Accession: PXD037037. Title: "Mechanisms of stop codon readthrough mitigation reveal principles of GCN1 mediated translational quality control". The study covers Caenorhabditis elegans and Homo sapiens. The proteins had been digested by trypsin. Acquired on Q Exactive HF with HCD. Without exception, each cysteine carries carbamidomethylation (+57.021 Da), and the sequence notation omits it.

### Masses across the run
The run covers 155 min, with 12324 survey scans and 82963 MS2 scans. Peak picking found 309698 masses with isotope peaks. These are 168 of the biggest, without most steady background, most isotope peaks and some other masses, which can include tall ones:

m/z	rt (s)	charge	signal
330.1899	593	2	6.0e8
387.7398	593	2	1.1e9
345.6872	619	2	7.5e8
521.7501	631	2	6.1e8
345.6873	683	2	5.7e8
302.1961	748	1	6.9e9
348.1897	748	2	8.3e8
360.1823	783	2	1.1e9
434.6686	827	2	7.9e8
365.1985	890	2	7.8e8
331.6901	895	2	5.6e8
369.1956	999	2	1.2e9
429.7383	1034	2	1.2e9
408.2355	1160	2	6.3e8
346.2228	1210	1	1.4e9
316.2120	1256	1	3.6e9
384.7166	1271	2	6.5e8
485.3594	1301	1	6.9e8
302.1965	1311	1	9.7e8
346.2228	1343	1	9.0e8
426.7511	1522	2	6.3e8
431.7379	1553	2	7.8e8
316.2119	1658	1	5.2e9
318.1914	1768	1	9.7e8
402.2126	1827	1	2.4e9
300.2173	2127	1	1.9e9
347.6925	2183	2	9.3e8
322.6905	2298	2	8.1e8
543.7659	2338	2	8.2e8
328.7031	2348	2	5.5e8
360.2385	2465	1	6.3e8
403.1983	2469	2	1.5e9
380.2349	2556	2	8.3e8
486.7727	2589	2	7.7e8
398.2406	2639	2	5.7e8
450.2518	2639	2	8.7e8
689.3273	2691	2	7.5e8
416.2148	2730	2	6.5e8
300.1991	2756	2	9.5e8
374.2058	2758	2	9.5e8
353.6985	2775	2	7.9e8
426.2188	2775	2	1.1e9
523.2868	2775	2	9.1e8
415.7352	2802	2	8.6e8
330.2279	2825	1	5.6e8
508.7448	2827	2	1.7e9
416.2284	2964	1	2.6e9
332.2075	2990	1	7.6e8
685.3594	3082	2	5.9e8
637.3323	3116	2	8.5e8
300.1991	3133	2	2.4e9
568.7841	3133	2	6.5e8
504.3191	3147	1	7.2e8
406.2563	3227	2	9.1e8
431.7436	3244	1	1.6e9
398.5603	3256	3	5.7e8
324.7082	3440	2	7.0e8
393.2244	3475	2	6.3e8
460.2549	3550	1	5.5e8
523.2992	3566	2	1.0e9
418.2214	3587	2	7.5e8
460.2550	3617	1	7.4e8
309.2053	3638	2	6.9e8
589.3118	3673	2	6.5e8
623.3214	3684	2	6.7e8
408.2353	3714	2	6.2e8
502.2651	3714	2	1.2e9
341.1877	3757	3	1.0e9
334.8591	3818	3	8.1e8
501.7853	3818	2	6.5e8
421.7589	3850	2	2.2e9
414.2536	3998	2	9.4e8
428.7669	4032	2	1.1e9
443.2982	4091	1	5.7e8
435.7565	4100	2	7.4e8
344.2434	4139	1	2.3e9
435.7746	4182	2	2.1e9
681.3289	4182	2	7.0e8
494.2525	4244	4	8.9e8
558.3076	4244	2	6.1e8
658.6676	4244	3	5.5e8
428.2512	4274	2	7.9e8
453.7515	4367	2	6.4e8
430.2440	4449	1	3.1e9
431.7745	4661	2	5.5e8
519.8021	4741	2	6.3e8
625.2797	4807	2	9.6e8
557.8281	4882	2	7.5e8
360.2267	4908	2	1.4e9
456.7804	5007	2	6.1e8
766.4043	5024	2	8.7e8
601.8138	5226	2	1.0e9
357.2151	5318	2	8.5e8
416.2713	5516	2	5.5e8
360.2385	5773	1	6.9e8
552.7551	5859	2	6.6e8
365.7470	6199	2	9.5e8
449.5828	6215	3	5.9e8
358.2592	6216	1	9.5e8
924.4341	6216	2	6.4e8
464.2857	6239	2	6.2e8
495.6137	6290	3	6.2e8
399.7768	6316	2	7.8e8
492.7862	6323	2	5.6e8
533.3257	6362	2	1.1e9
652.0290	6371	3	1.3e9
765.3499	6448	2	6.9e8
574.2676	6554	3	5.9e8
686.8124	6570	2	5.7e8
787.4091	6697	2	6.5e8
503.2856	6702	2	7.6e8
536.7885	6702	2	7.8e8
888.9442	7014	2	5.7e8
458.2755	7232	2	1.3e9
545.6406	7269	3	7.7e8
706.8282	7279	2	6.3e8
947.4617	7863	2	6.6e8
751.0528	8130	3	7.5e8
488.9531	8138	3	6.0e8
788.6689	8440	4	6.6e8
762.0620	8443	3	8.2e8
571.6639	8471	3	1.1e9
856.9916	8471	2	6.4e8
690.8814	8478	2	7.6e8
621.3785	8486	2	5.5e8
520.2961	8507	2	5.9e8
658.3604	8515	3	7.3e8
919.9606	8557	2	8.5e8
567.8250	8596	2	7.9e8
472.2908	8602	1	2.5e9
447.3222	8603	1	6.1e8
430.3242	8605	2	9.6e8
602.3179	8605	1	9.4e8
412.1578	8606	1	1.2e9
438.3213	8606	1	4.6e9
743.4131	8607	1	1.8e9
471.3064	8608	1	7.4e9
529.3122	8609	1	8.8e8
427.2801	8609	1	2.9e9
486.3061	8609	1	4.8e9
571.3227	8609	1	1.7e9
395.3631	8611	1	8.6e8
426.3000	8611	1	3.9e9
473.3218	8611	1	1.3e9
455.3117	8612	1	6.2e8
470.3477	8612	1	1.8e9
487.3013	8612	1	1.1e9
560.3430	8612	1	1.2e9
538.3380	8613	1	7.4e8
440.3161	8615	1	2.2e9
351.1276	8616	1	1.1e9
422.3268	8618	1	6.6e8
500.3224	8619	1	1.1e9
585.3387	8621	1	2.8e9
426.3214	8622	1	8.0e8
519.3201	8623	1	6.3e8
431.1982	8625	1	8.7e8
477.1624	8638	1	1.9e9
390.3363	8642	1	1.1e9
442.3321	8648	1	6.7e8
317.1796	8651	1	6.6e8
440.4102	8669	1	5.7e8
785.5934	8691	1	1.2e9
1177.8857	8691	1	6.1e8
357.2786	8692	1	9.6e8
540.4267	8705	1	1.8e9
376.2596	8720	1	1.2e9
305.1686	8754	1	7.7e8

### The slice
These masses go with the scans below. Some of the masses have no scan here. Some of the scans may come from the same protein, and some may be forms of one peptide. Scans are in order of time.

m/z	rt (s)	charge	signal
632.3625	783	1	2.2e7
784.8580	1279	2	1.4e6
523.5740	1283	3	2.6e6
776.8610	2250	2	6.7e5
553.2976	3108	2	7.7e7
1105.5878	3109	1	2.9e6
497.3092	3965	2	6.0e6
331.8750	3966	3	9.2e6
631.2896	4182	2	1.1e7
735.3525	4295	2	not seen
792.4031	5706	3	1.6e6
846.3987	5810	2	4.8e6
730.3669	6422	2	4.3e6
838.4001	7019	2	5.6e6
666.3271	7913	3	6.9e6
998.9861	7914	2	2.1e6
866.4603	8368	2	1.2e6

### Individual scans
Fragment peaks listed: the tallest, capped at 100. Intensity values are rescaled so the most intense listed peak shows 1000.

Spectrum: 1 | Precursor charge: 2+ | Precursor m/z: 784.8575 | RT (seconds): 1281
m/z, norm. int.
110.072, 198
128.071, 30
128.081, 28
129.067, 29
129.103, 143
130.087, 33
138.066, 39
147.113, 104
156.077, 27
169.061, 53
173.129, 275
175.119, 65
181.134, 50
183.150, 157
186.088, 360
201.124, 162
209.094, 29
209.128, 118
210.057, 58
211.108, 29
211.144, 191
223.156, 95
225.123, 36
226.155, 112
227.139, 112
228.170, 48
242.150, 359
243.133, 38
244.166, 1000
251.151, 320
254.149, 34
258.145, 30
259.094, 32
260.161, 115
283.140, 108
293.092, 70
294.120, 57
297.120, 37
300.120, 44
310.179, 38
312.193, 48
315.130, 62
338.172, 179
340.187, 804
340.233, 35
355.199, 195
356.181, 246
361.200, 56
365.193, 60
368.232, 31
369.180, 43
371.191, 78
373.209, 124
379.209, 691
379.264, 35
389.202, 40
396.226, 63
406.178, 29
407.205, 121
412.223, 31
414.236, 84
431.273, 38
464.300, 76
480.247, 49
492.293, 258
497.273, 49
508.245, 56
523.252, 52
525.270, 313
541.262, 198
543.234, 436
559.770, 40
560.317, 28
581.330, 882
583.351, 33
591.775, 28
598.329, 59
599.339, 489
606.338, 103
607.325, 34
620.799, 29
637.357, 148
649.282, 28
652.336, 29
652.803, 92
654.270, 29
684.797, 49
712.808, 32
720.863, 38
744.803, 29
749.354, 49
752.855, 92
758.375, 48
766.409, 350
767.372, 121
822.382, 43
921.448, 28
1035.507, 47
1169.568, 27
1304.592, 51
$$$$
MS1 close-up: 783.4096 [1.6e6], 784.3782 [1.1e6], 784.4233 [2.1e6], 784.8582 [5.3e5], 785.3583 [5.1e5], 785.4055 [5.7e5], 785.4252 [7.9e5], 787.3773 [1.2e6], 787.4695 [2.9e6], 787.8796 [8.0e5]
Annotation:
147.113: y1 +K
431.273: y3 +QR
560.317: y4 +E
822.382: y6 +M[+15.9949]D
921.448: y7 +V
591.775: y9²⁺ +M[+15.9949]N
649.282: y10²⁺ +D
684.797: y11²⁺ +A
201.124: b2 +TV
129.103: y1-H2O
130.087: y1-NH3
559.770: y9-CH4SO²⁺
1304.592: y11-CH4SO
652.803: y11-CH4SO²⁺
254.149: b3-H2O
369.180: b4-H2O
173.129: a2
244.166: a3
752.855: parent-CH4SO²⁺
Peptide call: TVADM[+15.9949]NVM[+15.9949]DEQRK
Est. probability: 99%
Lower-ranked matches: none

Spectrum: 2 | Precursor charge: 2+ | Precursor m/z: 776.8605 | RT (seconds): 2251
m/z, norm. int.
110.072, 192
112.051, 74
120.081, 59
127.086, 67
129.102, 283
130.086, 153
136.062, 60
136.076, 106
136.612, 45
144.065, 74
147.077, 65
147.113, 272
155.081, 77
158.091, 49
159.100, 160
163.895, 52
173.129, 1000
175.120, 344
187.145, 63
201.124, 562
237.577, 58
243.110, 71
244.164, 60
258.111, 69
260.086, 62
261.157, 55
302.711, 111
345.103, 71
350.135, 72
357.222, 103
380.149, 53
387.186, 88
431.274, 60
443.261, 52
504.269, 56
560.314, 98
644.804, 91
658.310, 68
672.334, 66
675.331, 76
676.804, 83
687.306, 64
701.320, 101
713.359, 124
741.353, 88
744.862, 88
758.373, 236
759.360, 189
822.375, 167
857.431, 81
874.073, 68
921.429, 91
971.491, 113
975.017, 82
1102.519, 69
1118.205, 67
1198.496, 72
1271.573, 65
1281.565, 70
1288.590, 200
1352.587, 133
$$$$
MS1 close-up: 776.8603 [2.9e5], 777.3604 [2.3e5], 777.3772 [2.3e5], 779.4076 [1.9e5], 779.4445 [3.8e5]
Relative to scan 1, this peptide measures about 15.99 Da lighter. The peaks in common include scan 1's b2, y1, y3, y4, y6 and y7. Shifted by that mass, divided by the ion's charge: scan 1's y11²⁺ to 676.804.
Annotation:
147.113: y1 +K
431.274: y3 +QR
560.314: y4 +E
675.331: y5 +D
822.375: y6 +M[+15.9949]
921.429: y7 +V
1281.565: y10 +DMN
1352.587: y11 +A
676.804: y11²⁺
201.124: b2 +TV
387.186: b4 +AD
129.102: y1-H2O
130.086: y1-NH3
658.310: y5-NH3
758.373: y6-CH4SO
971.491: y8-CH4SO
1288.590: y11-CH4SO
644.804: y11-CH4SO²⁺
173.129: a2
244.164: a3
744.862: parent-CH4SO²⁺
Peptide call: TVADMNVM[+15.9949]DEQRK
Est. probability: 98%
Lower-ranked matches: none

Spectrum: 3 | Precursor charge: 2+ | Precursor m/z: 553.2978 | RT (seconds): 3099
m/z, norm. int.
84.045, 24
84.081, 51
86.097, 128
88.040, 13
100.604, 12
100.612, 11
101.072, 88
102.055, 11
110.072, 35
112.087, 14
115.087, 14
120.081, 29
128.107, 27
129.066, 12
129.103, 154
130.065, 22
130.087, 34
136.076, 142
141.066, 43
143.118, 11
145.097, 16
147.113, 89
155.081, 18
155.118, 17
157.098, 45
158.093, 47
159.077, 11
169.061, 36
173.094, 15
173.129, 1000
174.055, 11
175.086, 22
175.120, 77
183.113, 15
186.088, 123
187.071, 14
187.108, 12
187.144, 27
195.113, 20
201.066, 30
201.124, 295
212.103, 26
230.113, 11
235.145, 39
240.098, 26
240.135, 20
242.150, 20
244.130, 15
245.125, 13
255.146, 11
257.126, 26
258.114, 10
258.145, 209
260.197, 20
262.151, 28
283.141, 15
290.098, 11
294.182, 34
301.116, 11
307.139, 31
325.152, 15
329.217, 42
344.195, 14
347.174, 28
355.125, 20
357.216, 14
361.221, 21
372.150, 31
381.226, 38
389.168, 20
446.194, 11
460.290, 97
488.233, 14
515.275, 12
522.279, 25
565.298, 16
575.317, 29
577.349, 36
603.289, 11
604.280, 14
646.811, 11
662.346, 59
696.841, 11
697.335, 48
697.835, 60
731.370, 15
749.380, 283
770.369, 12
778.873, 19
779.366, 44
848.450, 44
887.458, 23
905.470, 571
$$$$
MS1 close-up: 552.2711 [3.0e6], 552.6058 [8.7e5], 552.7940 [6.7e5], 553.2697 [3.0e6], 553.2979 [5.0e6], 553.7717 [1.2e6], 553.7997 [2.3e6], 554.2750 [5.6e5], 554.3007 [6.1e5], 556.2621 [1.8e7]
Annotation:
175.120: y1 +R
262.151: y2 +S
361.221: y3 +V
460.290: y4 +V
575.317: y5 +D
662.346: y6 +S
749.380: y7 +S
848.450: y8 +V
905.470: y9 +G
201.124: b2 +TV
258.145: b3 +G
357.216: b4 +V
158.093: y1-NH3
245.125: y2-NH3
344.195: y3-NH3
731.370: y7-H2O
887.458: y9-H2O
183.113: b2-H2O
240.135: b3-H2O
173.129: a2
329.217: a4
129.103: internal VG-CO
157.098: internal VG
187.108: internal VS
244.130: internal GVS
290.098: internal SSD
389.168: internal VSSD
88.040: D immonium
112.087: R-NH3 immonium
Peptide call: TVGVSSDVVSR
Est. probability: 99%
Lower-ranked matches: none

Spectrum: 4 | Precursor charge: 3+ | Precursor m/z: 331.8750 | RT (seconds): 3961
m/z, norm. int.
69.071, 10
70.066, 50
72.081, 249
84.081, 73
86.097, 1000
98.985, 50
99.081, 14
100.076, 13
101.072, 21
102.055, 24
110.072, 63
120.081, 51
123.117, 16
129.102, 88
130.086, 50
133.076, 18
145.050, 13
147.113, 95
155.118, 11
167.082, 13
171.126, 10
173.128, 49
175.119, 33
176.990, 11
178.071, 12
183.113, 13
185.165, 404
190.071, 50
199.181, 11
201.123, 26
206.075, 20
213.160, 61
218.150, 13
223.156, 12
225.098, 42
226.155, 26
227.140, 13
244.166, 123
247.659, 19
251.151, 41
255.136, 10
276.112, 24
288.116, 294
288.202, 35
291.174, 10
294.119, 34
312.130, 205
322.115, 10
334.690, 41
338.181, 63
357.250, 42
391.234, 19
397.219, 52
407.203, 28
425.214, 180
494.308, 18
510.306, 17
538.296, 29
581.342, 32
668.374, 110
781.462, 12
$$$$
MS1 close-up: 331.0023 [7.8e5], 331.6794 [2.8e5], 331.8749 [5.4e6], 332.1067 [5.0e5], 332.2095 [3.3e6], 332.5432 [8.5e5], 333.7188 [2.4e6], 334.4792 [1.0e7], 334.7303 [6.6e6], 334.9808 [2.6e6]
Annotation:
147.113: y1 +K
244.166: y2 +P
357.250: y3 +L
494.308: y4 +H
247.659: y4²⁺
581.342: y5 +S
291.174: y5²⁺
668.374: y6 +S
334.690: y6²⁺
781.462: y7 +L
391.234: y7²⁺
213.160: b2 +LV
129.102: y1-H2O
130.086: y1-NH3
226.155: y2-H2O
227.140: y2-NH3
185.165: a2
173.128: internal LS-CO
183.113: internal LS-H2O
201.123: internal LS
223.156: internal HL-CO
225.098: internal SH
251.151: internal HL
294.119: internal SSH-H2O
312.130: internal SSH
338.181: internal SHL
425.214: internal LSSH
70.066: P immonium
72.081: V immonium
84.081: K-NH3 immonium
86.097: L/I immonium
110.072: H immonium
Peptide call: LVLSSHLPK
Est. probability: 99%
Lower-ranked matches: none

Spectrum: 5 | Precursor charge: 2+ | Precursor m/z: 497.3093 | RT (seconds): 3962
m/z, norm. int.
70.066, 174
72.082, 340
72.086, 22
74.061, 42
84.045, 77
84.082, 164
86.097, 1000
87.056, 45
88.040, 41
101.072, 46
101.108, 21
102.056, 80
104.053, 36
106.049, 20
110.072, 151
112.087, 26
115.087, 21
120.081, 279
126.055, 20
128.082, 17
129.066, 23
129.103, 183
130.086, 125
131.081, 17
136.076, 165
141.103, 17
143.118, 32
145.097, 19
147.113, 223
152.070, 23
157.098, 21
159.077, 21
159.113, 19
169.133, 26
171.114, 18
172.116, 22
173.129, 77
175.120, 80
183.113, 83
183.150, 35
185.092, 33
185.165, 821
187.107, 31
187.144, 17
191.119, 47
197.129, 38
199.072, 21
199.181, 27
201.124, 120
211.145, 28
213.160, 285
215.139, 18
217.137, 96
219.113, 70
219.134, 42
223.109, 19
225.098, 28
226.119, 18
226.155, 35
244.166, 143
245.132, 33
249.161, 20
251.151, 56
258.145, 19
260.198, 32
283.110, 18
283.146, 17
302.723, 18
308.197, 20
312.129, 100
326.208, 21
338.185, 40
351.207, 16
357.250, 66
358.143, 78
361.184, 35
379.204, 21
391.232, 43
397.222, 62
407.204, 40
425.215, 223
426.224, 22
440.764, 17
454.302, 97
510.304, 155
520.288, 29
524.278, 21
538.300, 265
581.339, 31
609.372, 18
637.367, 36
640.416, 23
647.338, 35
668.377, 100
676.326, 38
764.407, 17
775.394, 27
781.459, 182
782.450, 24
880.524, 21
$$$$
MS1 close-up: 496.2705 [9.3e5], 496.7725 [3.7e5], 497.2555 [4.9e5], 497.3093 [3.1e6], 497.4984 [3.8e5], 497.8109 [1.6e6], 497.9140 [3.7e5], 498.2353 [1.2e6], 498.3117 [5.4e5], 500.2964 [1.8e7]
Same neutral mass as scan 4, at another charge and at about the same time. Recurring here: that scan's b2, y1, y2, y3, y5, y6, y7 and y7²⁺.
Annotation:
147.113: y1 +K
244.166: y2 +P
357.250: y3 +L
581.339: y5 +SH
668.377: y6 +S
781.459: y7 +L
391.232: y7²⁺
880.524: y8 +V
440.764: y8²⁺
213.160: b2 +LV
637.367: b6
129.103: y1-H2O
130.086: y1-NH3
226.155: y2-H2O
185.165: a2
609.372: a6
173.129: internal LS-CO
183.113: internal LS-H2O
183.150: internal LP-CO
201.124: internal LS
211.145: internal LP
225.098: internal SH
251.151: internal HL
312.129: internal SSH
338.185: internal SHL
425.215: internal LSSH
70.066: P immonium
72.082: V immonium
84.082: K-NH3 immonium
86.097: L/I immonium
101.108: K immonium
110.072: H immonium
Peptide call: LVLSSHLPK
Est. probability: 99%
Lower-ranked matches: none

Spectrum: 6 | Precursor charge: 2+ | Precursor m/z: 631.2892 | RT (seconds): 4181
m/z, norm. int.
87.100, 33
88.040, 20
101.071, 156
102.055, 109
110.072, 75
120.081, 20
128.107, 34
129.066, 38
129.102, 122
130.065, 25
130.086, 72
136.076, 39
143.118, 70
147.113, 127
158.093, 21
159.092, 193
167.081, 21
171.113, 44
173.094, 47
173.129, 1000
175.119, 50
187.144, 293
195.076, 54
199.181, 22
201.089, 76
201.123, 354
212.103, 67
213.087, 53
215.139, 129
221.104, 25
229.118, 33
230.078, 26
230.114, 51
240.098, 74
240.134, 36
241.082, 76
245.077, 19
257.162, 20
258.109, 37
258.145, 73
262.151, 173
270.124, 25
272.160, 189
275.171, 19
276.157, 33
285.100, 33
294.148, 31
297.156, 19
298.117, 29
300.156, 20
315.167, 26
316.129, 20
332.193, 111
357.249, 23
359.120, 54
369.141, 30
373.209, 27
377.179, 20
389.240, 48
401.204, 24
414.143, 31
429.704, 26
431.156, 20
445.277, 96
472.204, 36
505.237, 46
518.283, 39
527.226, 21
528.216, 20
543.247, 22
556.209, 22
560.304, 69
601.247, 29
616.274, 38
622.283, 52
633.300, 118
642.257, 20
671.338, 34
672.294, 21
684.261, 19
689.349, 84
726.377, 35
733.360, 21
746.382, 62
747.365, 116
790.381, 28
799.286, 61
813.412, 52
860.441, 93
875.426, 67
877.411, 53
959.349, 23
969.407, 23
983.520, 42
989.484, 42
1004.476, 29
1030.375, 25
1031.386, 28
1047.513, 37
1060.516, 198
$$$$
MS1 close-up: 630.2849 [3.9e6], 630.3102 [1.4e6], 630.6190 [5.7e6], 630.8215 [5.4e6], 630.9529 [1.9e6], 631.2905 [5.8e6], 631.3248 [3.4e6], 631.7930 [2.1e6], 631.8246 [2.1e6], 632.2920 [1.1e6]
Annotation:
147.113: y1 +K
275.171: y2 +Q
332.193: y3 +G
445.277: y4 +L
560.304: y5 +D
689.349: y6 +E
875.426: y7 +W
1004.476: y8 +E
258.109: b2 +QE
129.102: y1-H2O
130.086: y1-NH3
257.162: y2-H2O
258.145: y2-NH3
315.167: y3-NH3
671.338: y6-H2O
429.704: y7-NH3²⁺
240.098: b2-H2O
241.082: b2-NH3
369.141: b3-H2O
556.209: b4-NH3
684.261: b5-H2O
799.286: b6-H2O
101.071: a1
230.114: a2
622.283: parent-H2O²⁺
431.156: internal WED
88.040: D immonium
102.055: E immonium
159.092: W immonium
Peptide call: QEEWEDLGQK
Est. probability: 99%
Lower-ranked matches: none
Another precursor seems to contribute: TLGISGPQDVM[+15.9949]K, 2+, precursor 631.33. Ions: b2 215.139, b3 272.160, y2 294.148, y6 733.360, y7 790.381, y8 877.411, y10 1047.513

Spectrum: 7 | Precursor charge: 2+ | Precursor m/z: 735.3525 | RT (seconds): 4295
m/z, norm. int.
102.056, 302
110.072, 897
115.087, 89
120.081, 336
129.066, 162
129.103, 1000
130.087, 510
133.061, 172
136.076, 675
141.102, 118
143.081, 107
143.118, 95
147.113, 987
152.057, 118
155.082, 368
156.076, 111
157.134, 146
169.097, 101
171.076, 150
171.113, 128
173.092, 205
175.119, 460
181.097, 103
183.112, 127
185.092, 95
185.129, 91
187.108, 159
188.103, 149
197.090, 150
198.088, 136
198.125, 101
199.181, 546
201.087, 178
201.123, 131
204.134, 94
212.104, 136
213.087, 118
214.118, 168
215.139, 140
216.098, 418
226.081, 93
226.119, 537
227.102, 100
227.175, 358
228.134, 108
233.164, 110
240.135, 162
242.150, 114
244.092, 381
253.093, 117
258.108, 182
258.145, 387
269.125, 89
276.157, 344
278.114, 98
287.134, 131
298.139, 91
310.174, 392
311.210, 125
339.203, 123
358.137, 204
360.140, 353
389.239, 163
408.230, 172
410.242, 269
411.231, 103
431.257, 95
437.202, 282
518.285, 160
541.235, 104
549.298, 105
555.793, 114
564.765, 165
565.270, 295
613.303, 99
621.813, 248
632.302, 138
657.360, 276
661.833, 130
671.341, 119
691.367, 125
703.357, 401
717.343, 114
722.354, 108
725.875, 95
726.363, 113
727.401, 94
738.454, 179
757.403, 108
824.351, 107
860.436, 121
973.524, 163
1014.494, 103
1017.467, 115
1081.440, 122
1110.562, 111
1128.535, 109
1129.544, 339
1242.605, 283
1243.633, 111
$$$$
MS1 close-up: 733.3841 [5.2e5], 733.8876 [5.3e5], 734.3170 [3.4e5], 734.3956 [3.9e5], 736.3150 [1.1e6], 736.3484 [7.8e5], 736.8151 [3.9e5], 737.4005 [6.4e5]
Annotation:
147.113: y1 +K
276.157: y2 +E
389.239: y3 +L
518.285: y4 +E
860.436: y7 +DVQ
973.524: y8 +L
1110.562: y9 +H
555.793: y9²⁺
613.303: y10²⁺ +D
661.833: y11²⁺ +P
824.351: b7
1081.440: b9 +QE
541.235: b9²⁺
129.103: y1-H2O
130.087: y1-NH3
258.145: y2-H2O
727.401: y6-H2O
181.097: b2-CH4SO
1017.467: b9-CH4SO
102.056: E immonium
110.072: H immonium
Peptide call: M[+15.9949]PDHLDVQELEK
Est. probability: 99%
Lower-ranked matches: none

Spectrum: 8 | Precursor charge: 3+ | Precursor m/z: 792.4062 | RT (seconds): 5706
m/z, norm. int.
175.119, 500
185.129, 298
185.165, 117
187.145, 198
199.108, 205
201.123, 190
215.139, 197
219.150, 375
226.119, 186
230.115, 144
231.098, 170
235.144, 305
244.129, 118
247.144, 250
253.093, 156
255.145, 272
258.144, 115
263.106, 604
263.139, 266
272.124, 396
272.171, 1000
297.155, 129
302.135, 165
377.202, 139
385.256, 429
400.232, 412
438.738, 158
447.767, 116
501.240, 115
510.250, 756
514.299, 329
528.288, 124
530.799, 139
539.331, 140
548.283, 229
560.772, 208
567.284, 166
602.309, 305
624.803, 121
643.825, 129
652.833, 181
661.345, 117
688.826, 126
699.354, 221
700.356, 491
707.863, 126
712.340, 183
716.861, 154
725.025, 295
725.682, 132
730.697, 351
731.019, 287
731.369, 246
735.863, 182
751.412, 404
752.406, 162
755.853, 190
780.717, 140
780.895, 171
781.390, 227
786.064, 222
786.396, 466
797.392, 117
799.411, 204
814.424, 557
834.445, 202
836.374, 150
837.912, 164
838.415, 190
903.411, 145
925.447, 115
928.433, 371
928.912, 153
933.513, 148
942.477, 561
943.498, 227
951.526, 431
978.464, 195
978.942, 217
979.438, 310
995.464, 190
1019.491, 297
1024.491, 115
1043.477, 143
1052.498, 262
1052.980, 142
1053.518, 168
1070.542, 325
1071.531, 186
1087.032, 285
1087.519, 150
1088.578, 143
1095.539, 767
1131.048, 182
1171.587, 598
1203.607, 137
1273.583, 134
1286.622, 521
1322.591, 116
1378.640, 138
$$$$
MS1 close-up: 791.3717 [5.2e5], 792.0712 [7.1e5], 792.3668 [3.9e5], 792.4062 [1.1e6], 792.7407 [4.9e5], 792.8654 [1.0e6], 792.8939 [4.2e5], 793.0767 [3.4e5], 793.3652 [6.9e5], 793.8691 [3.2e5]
Annotation:
175.119: y1 +R
272.171: y2 +P
385.256: y3 +I
514.299: y4 +E
814.424: y6 +NW
942.477: y7 +Q
1070.542: y8 +Q
1171.587: y9 +T
1286.622: y10 +D
712.340: y11²⁺ +H
755.853: y12²⁺ +S
1095.539: y18²⁺
730.697: y18³⁺
1131.048: y19²⁺ +A
185.129: b2 +LA
539.331: b5 +PTR
751.412: b7 +PD
951.526: b9 +LS
1088.578: b10 +H
1203.607: b11 +D
602.309: b11²⁺
652.833: b12²⁺ +T
716.861: b13²⁺ +Q
780.895: b14²⁺ +Q
837.912: b15²⁺ +N
995.464: b17²⁺ +WE
255.145: y2-NH3
797.392: y6-NH3
925.447: y7-NH3
1053.518: y8-NH3
1087.032: y18-NH3²⁺
933.513: b9-H2O
643.825: b12-H2O²⁺
707.863: b13-H2O²⁺
786.064: parent-H2O³⁺
786.396: parent-NH3³⁺
199.108: internal PT
201.123: internal LS
230.115: internal TQ
253.093: internal HD
781.390: b14²⁺ 13C
838.415: b15²⁺ 13C
Peptide call: LAPTRPDLSHDTQQNWEIPR via the M+1 peak
Est. probability: 99%
Lower-ranked matches: none

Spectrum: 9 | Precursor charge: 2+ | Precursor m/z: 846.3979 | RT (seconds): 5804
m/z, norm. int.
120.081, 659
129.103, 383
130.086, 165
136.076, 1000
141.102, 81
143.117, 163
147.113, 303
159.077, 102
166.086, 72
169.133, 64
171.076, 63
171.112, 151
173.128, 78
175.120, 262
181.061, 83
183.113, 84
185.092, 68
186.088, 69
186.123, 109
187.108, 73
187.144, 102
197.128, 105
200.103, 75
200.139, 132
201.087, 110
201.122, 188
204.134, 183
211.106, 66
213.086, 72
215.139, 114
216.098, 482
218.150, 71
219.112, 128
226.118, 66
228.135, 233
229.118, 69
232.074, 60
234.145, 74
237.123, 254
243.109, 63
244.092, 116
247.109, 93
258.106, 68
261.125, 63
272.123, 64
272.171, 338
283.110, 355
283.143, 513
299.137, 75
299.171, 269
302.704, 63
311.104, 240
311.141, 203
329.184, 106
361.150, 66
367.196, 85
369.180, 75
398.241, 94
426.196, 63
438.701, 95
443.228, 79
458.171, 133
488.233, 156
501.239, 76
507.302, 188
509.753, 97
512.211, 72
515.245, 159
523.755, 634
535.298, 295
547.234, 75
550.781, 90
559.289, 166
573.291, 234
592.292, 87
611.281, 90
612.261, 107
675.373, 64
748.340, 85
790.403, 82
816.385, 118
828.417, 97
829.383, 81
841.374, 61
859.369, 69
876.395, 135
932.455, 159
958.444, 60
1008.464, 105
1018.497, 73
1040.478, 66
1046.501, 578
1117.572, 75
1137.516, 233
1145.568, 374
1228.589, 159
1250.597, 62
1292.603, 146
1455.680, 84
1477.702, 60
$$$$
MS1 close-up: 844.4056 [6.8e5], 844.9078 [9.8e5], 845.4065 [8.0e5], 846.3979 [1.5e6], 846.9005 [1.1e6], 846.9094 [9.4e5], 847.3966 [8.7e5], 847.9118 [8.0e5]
Annotation:
237.123: y2 +FA
171.112: b2 +AV
299.171: b3 +Q
398.241: b4 +V
535.298: b5 +H
932.455: b9
1046.501: b10 +N
523.755: b10²⁺
1145.568: b11 +V
573.291: b11²⁺
1292.603: b12 +M[+15.9949]
1455.680: b13 +Y
219.112: y2-H2O
515.245: b10-NH3²⁺
143.117: a2
507.302: a5
1117.572: a11
458.171: internal M[+15.9949]YF
512.211: internal PDANN
611.281: internal PDANNV
120.081: F immonium
136.076: Y immonium
Peptide call: AVQVHPDANNVM[+15.9949]YFA
Est. probability: 99%
Lower-ranked matches: none

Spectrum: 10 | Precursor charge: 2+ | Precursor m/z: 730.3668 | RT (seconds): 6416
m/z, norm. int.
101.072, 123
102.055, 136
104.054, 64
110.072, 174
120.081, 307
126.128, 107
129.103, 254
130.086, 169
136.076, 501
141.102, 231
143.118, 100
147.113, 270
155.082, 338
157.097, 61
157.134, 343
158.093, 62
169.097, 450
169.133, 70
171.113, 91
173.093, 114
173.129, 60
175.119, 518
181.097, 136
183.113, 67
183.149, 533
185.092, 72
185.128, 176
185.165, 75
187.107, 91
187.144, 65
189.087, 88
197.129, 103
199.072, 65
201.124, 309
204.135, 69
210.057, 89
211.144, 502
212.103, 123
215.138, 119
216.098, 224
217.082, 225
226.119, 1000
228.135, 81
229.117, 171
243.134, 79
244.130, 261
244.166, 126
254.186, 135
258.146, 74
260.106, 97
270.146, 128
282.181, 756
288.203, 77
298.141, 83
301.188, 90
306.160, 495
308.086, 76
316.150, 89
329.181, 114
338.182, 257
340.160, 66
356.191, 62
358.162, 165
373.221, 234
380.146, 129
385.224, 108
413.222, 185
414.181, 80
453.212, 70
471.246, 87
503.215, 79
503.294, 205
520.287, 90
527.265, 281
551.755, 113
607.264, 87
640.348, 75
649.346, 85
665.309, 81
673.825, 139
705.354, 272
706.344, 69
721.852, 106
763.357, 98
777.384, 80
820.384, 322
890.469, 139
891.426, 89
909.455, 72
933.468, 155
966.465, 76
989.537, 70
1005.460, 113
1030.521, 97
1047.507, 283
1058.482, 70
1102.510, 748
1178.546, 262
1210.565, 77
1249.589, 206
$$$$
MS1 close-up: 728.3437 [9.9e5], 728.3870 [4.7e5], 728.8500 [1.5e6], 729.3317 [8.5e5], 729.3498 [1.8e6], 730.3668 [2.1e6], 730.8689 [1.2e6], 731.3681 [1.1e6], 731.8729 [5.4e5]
Annotation:
175.119: y1 +R
306.160: y2 +M
607.264: y4 +WD
706.344: y5 +V
763.357: y6 +G
891.426: y7 +Q
1005.460: y8 +N
1102.510: y9 +P
551.755: y9²⁺
173.093: b2 +AT
244.130: b3 +A
158.093: y1-NH3
155.082: b2-H2O
226.119: b3-H2O
282.181: internal ALP
340.160: internal PNQ
101.072: Q immonium
104.054: M immonium
Peptide call: ATALPNQGVWDMR via the M+1 peak
Est. probability: 99%
Lower-ranked matches: none

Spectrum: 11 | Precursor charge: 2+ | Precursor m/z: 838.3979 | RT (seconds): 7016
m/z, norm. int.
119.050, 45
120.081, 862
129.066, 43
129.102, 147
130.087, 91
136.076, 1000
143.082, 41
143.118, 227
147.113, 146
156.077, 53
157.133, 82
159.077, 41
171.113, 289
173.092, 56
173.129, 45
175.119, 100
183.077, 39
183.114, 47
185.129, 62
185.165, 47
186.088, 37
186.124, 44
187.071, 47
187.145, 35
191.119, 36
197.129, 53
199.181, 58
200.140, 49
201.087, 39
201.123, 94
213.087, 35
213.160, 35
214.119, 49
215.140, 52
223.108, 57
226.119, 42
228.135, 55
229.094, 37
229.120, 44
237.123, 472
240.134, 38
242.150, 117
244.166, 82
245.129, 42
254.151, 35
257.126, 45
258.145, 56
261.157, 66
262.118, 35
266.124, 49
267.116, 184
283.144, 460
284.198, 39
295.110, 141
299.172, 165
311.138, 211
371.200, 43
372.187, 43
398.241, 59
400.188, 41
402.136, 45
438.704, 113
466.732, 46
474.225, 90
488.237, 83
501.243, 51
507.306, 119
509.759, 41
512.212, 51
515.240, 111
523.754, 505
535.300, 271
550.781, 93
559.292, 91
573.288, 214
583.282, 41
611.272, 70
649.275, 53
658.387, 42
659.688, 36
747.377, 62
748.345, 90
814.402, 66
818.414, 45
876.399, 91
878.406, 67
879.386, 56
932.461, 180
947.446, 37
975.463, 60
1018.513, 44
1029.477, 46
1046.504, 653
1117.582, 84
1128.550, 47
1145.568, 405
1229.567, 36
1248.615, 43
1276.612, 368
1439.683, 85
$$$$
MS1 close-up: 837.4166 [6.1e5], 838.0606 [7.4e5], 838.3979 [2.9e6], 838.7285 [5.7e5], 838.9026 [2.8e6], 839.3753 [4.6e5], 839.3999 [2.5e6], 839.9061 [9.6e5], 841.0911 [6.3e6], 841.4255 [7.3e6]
Compared with scan 9, this peptide measures about 16.00 Da lighter. Shared peaks include that scan's b4, b5, b9, b10, b10²⁺, b11, b11²⁺ and y2. Moved by the same mass: that scan's b12 to 1276.612, b13 to 1439.683.
Annotation:
237.123: y2 +FA
400.188: y3 +Y
171.113: b2 +AV
299.172: b3 +Q
398.241: b4 +V
535.300: b5 +H
747.377: b7 +PD
818.414: b8 +A
932.461: b9 +N
466.732: b9²⁺
1046.504: b10 +N
523.754: b10²⁺
1145.568: b11 +V
573.288: b11²⁺
1276.612: b12 +M
1439.683: b13 +Y
1029.477: b10-NH3
515.240: b10-NH3²⁺
1128.550: b11-NH3
143.118: a2
507.306: a5
1018.513: a10
1117.582: a11
1248.615: a12
159.077: internal DA-CO
186.088: internal AN
186.124: internal NV-CO
187.071: internal DA
200.140: internal VQ-CO
213.087: internal PD
214.119: internal NV
228.135: internal VQ
229.094: internal NN
267.116: internal MY-CO
283.144: internal YF-CO
295.110: internal MY
311.138: internal YF
512.212: internal PDANN
120.081: F immonium
136.076: Y immonium
Peptide call: AVQVHPDANNVMYFA
Est. probability: 99%
Lower-ranked matches: none

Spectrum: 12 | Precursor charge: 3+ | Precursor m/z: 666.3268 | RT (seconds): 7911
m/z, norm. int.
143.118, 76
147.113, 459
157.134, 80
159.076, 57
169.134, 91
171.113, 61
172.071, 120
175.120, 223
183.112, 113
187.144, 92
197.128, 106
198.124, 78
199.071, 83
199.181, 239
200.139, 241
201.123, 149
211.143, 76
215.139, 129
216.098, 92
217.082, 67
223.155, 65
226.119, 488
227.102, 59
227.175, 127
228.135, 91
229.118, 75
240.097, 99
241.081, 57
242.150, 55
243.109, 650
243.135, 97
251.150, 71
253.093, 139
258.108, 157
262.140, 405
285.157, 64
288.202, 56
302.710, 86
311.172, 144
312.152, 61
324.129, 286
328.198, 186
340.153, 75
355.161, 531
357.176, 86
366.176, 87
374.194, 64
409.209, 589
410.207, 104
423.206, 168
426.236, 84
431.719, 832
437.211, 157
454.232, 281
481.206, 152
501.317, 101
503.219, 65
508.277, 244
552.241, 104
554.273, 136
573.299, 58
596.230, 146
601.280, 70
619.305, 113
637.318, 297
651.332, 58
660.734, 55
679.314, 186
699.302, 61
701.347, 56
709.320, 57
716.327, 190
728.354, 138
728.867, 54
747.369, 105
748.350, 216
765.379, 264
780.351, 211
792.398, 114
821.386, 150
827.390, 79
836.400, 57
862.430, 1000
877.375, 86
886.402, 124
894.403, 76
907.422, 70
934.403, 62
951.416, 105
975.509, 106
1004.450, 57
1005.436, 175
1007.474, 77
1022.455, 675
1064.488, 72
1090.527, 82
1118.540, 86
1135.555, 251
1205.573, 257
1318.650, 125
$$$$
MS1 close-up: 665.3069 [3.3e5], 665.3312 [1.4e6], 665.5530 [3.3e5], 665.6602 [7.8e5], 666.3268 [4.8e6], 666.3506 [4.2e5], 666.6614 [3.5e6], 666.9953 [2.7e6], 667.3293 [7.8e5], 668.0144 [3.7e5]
Annotation:
147.113: y1 +K
262.140: y2 +D
409.209: y3 +F
508.277: y4 +V
637.318: y5 +E
765.379: y6 +Q
862.430: y7 +P
431.719: y7²⁺
975.509: y8 +L
1090.527: y9 +D
1205.573: y10 +D
1318.650: y11 +I
728.354: y12²⁺ +H
821.386: y14²⁺ +AD
243.109: b3 +AGN
679.314: b7
792.398: b8 +I
907.422: b9 +D
1022.455: b10 +D
619.305: y5-H2O
747.369: y6-H2O
748.350: y6-NH3
423.206: y7-NH3²⁺
410.207: b5-NH3
1004.450: b10-H2O
1005.436: b10-NH3
503.219: b10-NH3²⁺
172.071: internal GN
198.124: internal PQ-CO
200.139: internal NI-CO
201.123: internal ID-CO
211.143: internal LP
223.155: internal HI-CO
226.119: internal PQ
228.135: internal NI
229.118: internal ID
240.097: internal QE-H2O
251.150: internal HI
253.093: internal DH
258.108: internal QE
285.157: internal GNI
324.129: internal ADH
355.161: internal PQE
357.176: internal QEV
366.176: internal DHI
454.232: internal DLPQ
481.206: internal DHID
716.327: internal PQEVFD
Peptide call: AGNIADHIDDLPQEVFDK
Est. probability: 99%
Lower-ranked matches: none

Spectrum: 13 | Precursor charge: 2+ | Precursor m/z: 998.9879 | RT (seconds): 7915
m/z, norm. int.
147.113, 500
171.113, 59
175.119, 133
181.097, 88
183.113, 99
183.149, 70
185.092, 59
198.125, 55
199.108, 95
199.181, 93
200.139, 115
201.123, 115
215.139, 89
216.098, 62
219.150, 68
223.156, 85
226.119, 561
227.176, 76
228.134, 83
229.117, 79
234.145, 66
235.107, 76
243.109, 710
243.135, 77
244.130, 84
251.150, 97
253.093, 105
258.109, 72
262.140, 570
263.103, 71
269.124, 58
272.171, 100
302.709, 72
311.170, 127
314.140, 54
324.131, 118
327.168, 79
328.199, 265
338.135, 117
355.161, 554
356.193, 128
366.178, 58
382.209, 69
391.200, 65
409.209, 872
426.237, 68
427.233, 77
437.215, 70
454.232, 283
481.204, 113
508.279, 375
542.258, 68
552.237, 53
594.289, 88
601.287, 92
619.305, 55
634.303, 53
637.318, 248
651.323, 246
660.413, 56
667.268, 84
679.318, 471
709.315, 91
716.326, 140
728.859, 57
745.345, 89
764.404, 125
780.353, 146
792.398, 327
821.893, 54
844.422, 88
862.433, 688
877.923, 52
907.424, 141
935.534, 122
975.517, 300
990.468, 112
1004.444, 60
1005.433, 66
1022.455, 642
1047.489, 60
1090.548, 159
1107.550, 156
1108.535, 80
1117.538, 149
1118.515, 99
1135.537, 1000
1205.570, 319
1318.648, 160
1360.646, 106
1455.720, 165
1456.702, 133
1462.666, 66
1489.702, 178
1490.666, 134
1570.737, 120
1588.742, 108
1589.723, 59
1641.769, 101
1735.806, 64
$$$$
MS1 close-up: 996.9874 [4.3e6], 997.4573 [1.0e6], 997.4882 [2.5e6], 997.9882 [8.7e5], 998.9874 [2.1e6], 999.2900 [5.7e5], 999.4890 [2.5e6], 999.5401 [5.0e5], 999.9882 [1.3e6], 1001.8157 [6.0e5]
The same neutral mass as scan 12, at another charge and at about the same time. Recurring here: that scan's y3, y4, y5, y7, y8, y9, y10 and y11.
Annotation:
147.113: y1 +K
262.140: y2 +D
409.209: y3 +F
508.279: y4 +V
637.318: y5 +E
862.433: y7 +PQ
975.517: y8 +L
1090.548: y9 +D
1205.570: y10 +D
1318.648: y11 +I
1455.720: y12 +H
1570.737: y13 +D
1641.769: y14 +A
877.923: y15²⁺ +I
243.109: b3 +AGN
356.193: b4 +I
427.233: b5 +A
542.258: b6 +D
679.318: b7 +H
792.398: b8 +I
907.424: b9 +D
1022.455: b10 +D
1135.537: b11 +L
1360.646: b13 +PQ
1489.702: b14 +E
745.345: b14²⁺
1588.742: b15 +V
1735.806: b16 +F
244.130: y2-H2O
391.200: y3-H2O
619.305: y5-H2O
844.422: y7-H2O
594.289: y10-H2O²⁺
651.323: y11-NH3²⁺
1004.444: b10-H2O
1005.433: b10-NH3
1117.538: b11-H2O
1118.515: b11-NH3
328.199: a4
764.404: a8
1107.550: a11
990.468: parent-NH3²⁺
198.125: internal PQ-CO
200.139: internal NI-CO
201.123: internal ID-CO
223.156: internal HI-CO
226.119: internal PQ
228.134: internal NI
229.117: internal ID
235.107: internal FD-CO
251.150: internal HI
253.093: internal DH
258.109: internal QE
263.103: internal FD
324.131: internal ADH
355.161: internal PQE
366.178: internal DHI
437.215: internal IADH
454.232: internal DLPQ
481.204: internal DHID
716.326: internal PQEVFD
Peptide call: AGNIADHIDDLPQEVFDK
Est. probability: 99%
Lower-ranked matches: none

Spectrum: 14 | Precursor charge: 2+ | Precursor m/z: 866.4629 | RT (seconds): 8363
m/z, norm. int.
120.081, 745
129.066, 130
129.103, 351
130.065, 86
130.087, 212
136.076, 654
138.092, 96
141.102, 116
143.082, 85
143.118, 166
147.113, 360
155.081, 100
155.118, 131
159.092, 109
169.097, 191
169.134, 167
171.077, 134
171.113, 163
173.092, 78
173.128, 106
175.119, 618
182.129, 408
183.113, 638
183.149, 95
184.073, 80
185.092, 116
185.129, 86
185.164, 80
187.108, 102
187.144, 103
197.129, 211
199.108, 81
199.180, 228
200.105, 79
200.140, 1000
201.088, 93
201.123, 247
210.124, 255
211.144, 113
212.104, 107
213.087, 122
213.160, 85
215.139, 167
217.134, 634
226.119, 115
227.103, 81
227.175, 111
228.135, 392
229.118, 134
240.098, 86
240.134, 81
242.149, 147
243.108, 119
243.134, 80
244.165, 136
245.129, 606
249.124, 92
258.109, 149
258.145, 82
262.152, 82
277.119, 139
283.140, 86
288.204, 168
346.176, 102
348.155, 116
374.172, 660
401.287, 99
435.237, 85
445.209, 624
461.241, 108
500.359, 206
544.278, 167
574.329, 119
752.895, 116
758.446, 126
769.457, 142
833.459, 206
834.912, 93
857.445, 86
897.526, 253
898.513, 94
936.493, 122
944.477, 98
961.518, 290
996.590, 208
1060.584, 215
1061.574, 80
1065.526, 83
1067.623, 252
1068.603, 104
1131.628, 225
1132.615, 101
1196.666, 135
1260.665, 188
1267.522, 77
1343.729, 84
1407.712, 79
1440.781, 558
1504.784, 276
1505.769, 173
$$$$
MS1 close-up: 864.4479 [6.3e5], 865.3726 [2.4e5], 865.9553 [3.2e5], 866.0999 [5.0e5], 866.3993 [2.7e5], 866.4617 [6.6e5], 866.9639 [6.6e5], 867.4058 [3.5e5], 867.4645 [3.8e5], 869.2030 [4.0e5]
Annotation:
175.119: y1 +R
288.204: y2 +L
401.287: y3 +I
500.359: y4 +V
833.459: y7 +AM[+15.9949]D
961.518: y8 +Q
1060.584: y9 +V
1131.628: y10 +A
1260.665: y11 +E
1504.784: y13 +PF
752.895: y13²⁺
228.135: b2 +QV
769.457: y7-CH4SO
944.477: y8-NH3
996.590: y9-CH4SO
1067.623: y10-CH4SO
1196.666: y11-CH4SO
1343.729: y12-CH4SO
1440.781: y13-CH4SO
210.124: b2-H2O
200.140: a2
857.445: parent-H2O²⁺
348.155: internal FEA
374.172: internal PFE
445.209: internal PFEA
544.278: internal PFEAV
120.081: F immonium
Peptide call: QVPFEAVQAM[+15.9949]DVILR
Est. probability: 99%
Lower-ranked matches: none

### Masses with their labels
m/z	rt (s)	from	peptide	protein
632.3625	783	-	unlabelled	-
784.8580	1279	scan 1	TVADM[+15.9949]NVM[+15.9949]DEQRK	nucb-1
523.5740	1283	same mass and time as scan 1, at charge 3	TVADM[+15.9949]NVM[+15.9949]DEQRK	nucb-1
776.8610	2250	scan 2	TVADMNVM[+15.9949]DEQRK	nucb-1
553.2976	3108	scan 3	TVGVSSDVVSR	chch-3
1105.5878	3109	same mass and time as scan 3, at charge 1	TVGVSSDVVSR	chch-3
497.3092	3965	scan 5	LVLSSHLPK	src-1
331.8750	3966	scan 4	LVLSSHLPK	src-1
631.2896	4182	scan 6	QEEWEDLGQK	nucb-1
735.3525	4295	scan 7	M[+15.9949]PDHLDVQELEK	nucb-1
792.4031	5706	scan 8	LAPTRPDLSHDTQQNWEIPR via the M+1 peak	src-1
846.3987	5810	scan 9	AVQVHPDANNVM[+15.9949]YFA	alg-1
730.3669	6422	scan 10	ATALPNQGVWDMR via the M+1 peak	alg-1
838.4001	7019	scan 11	AVQVHPDANNVMYFA	alg-1
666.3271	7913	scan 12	AGNIADHIDDLPQEVFDK	nucb-1
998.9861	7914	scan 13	AGNIADHIDDLPQEVFDK	nucb-1
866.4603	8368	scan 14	QVPFEAVQAM[+15.9949]DVILR	alg-1

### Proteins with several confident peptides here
- Scans 1, 2, 6, 7, 12 and 13: 4 peptides of NUCleoBindin homolog (nucb-1, Q8MQ51). These scans cover residues 102-119, 150-161, 174-186 and 344-353 of its 467 residues.
- Scans 4, 5 and 8: 2 peptides of Tyrosine protein-kinase src-1 (src-1, G5EE56). These scans cover residues 151-159 and 240-259 of its 533 residues.
- Scans 9, 10, 11 and 14: 3 peptides of Protein argonaute-1 (alg-1, G5EES3). These scans cover residues 287-301, 590-602 and 1009-1023 of its 1023 residues.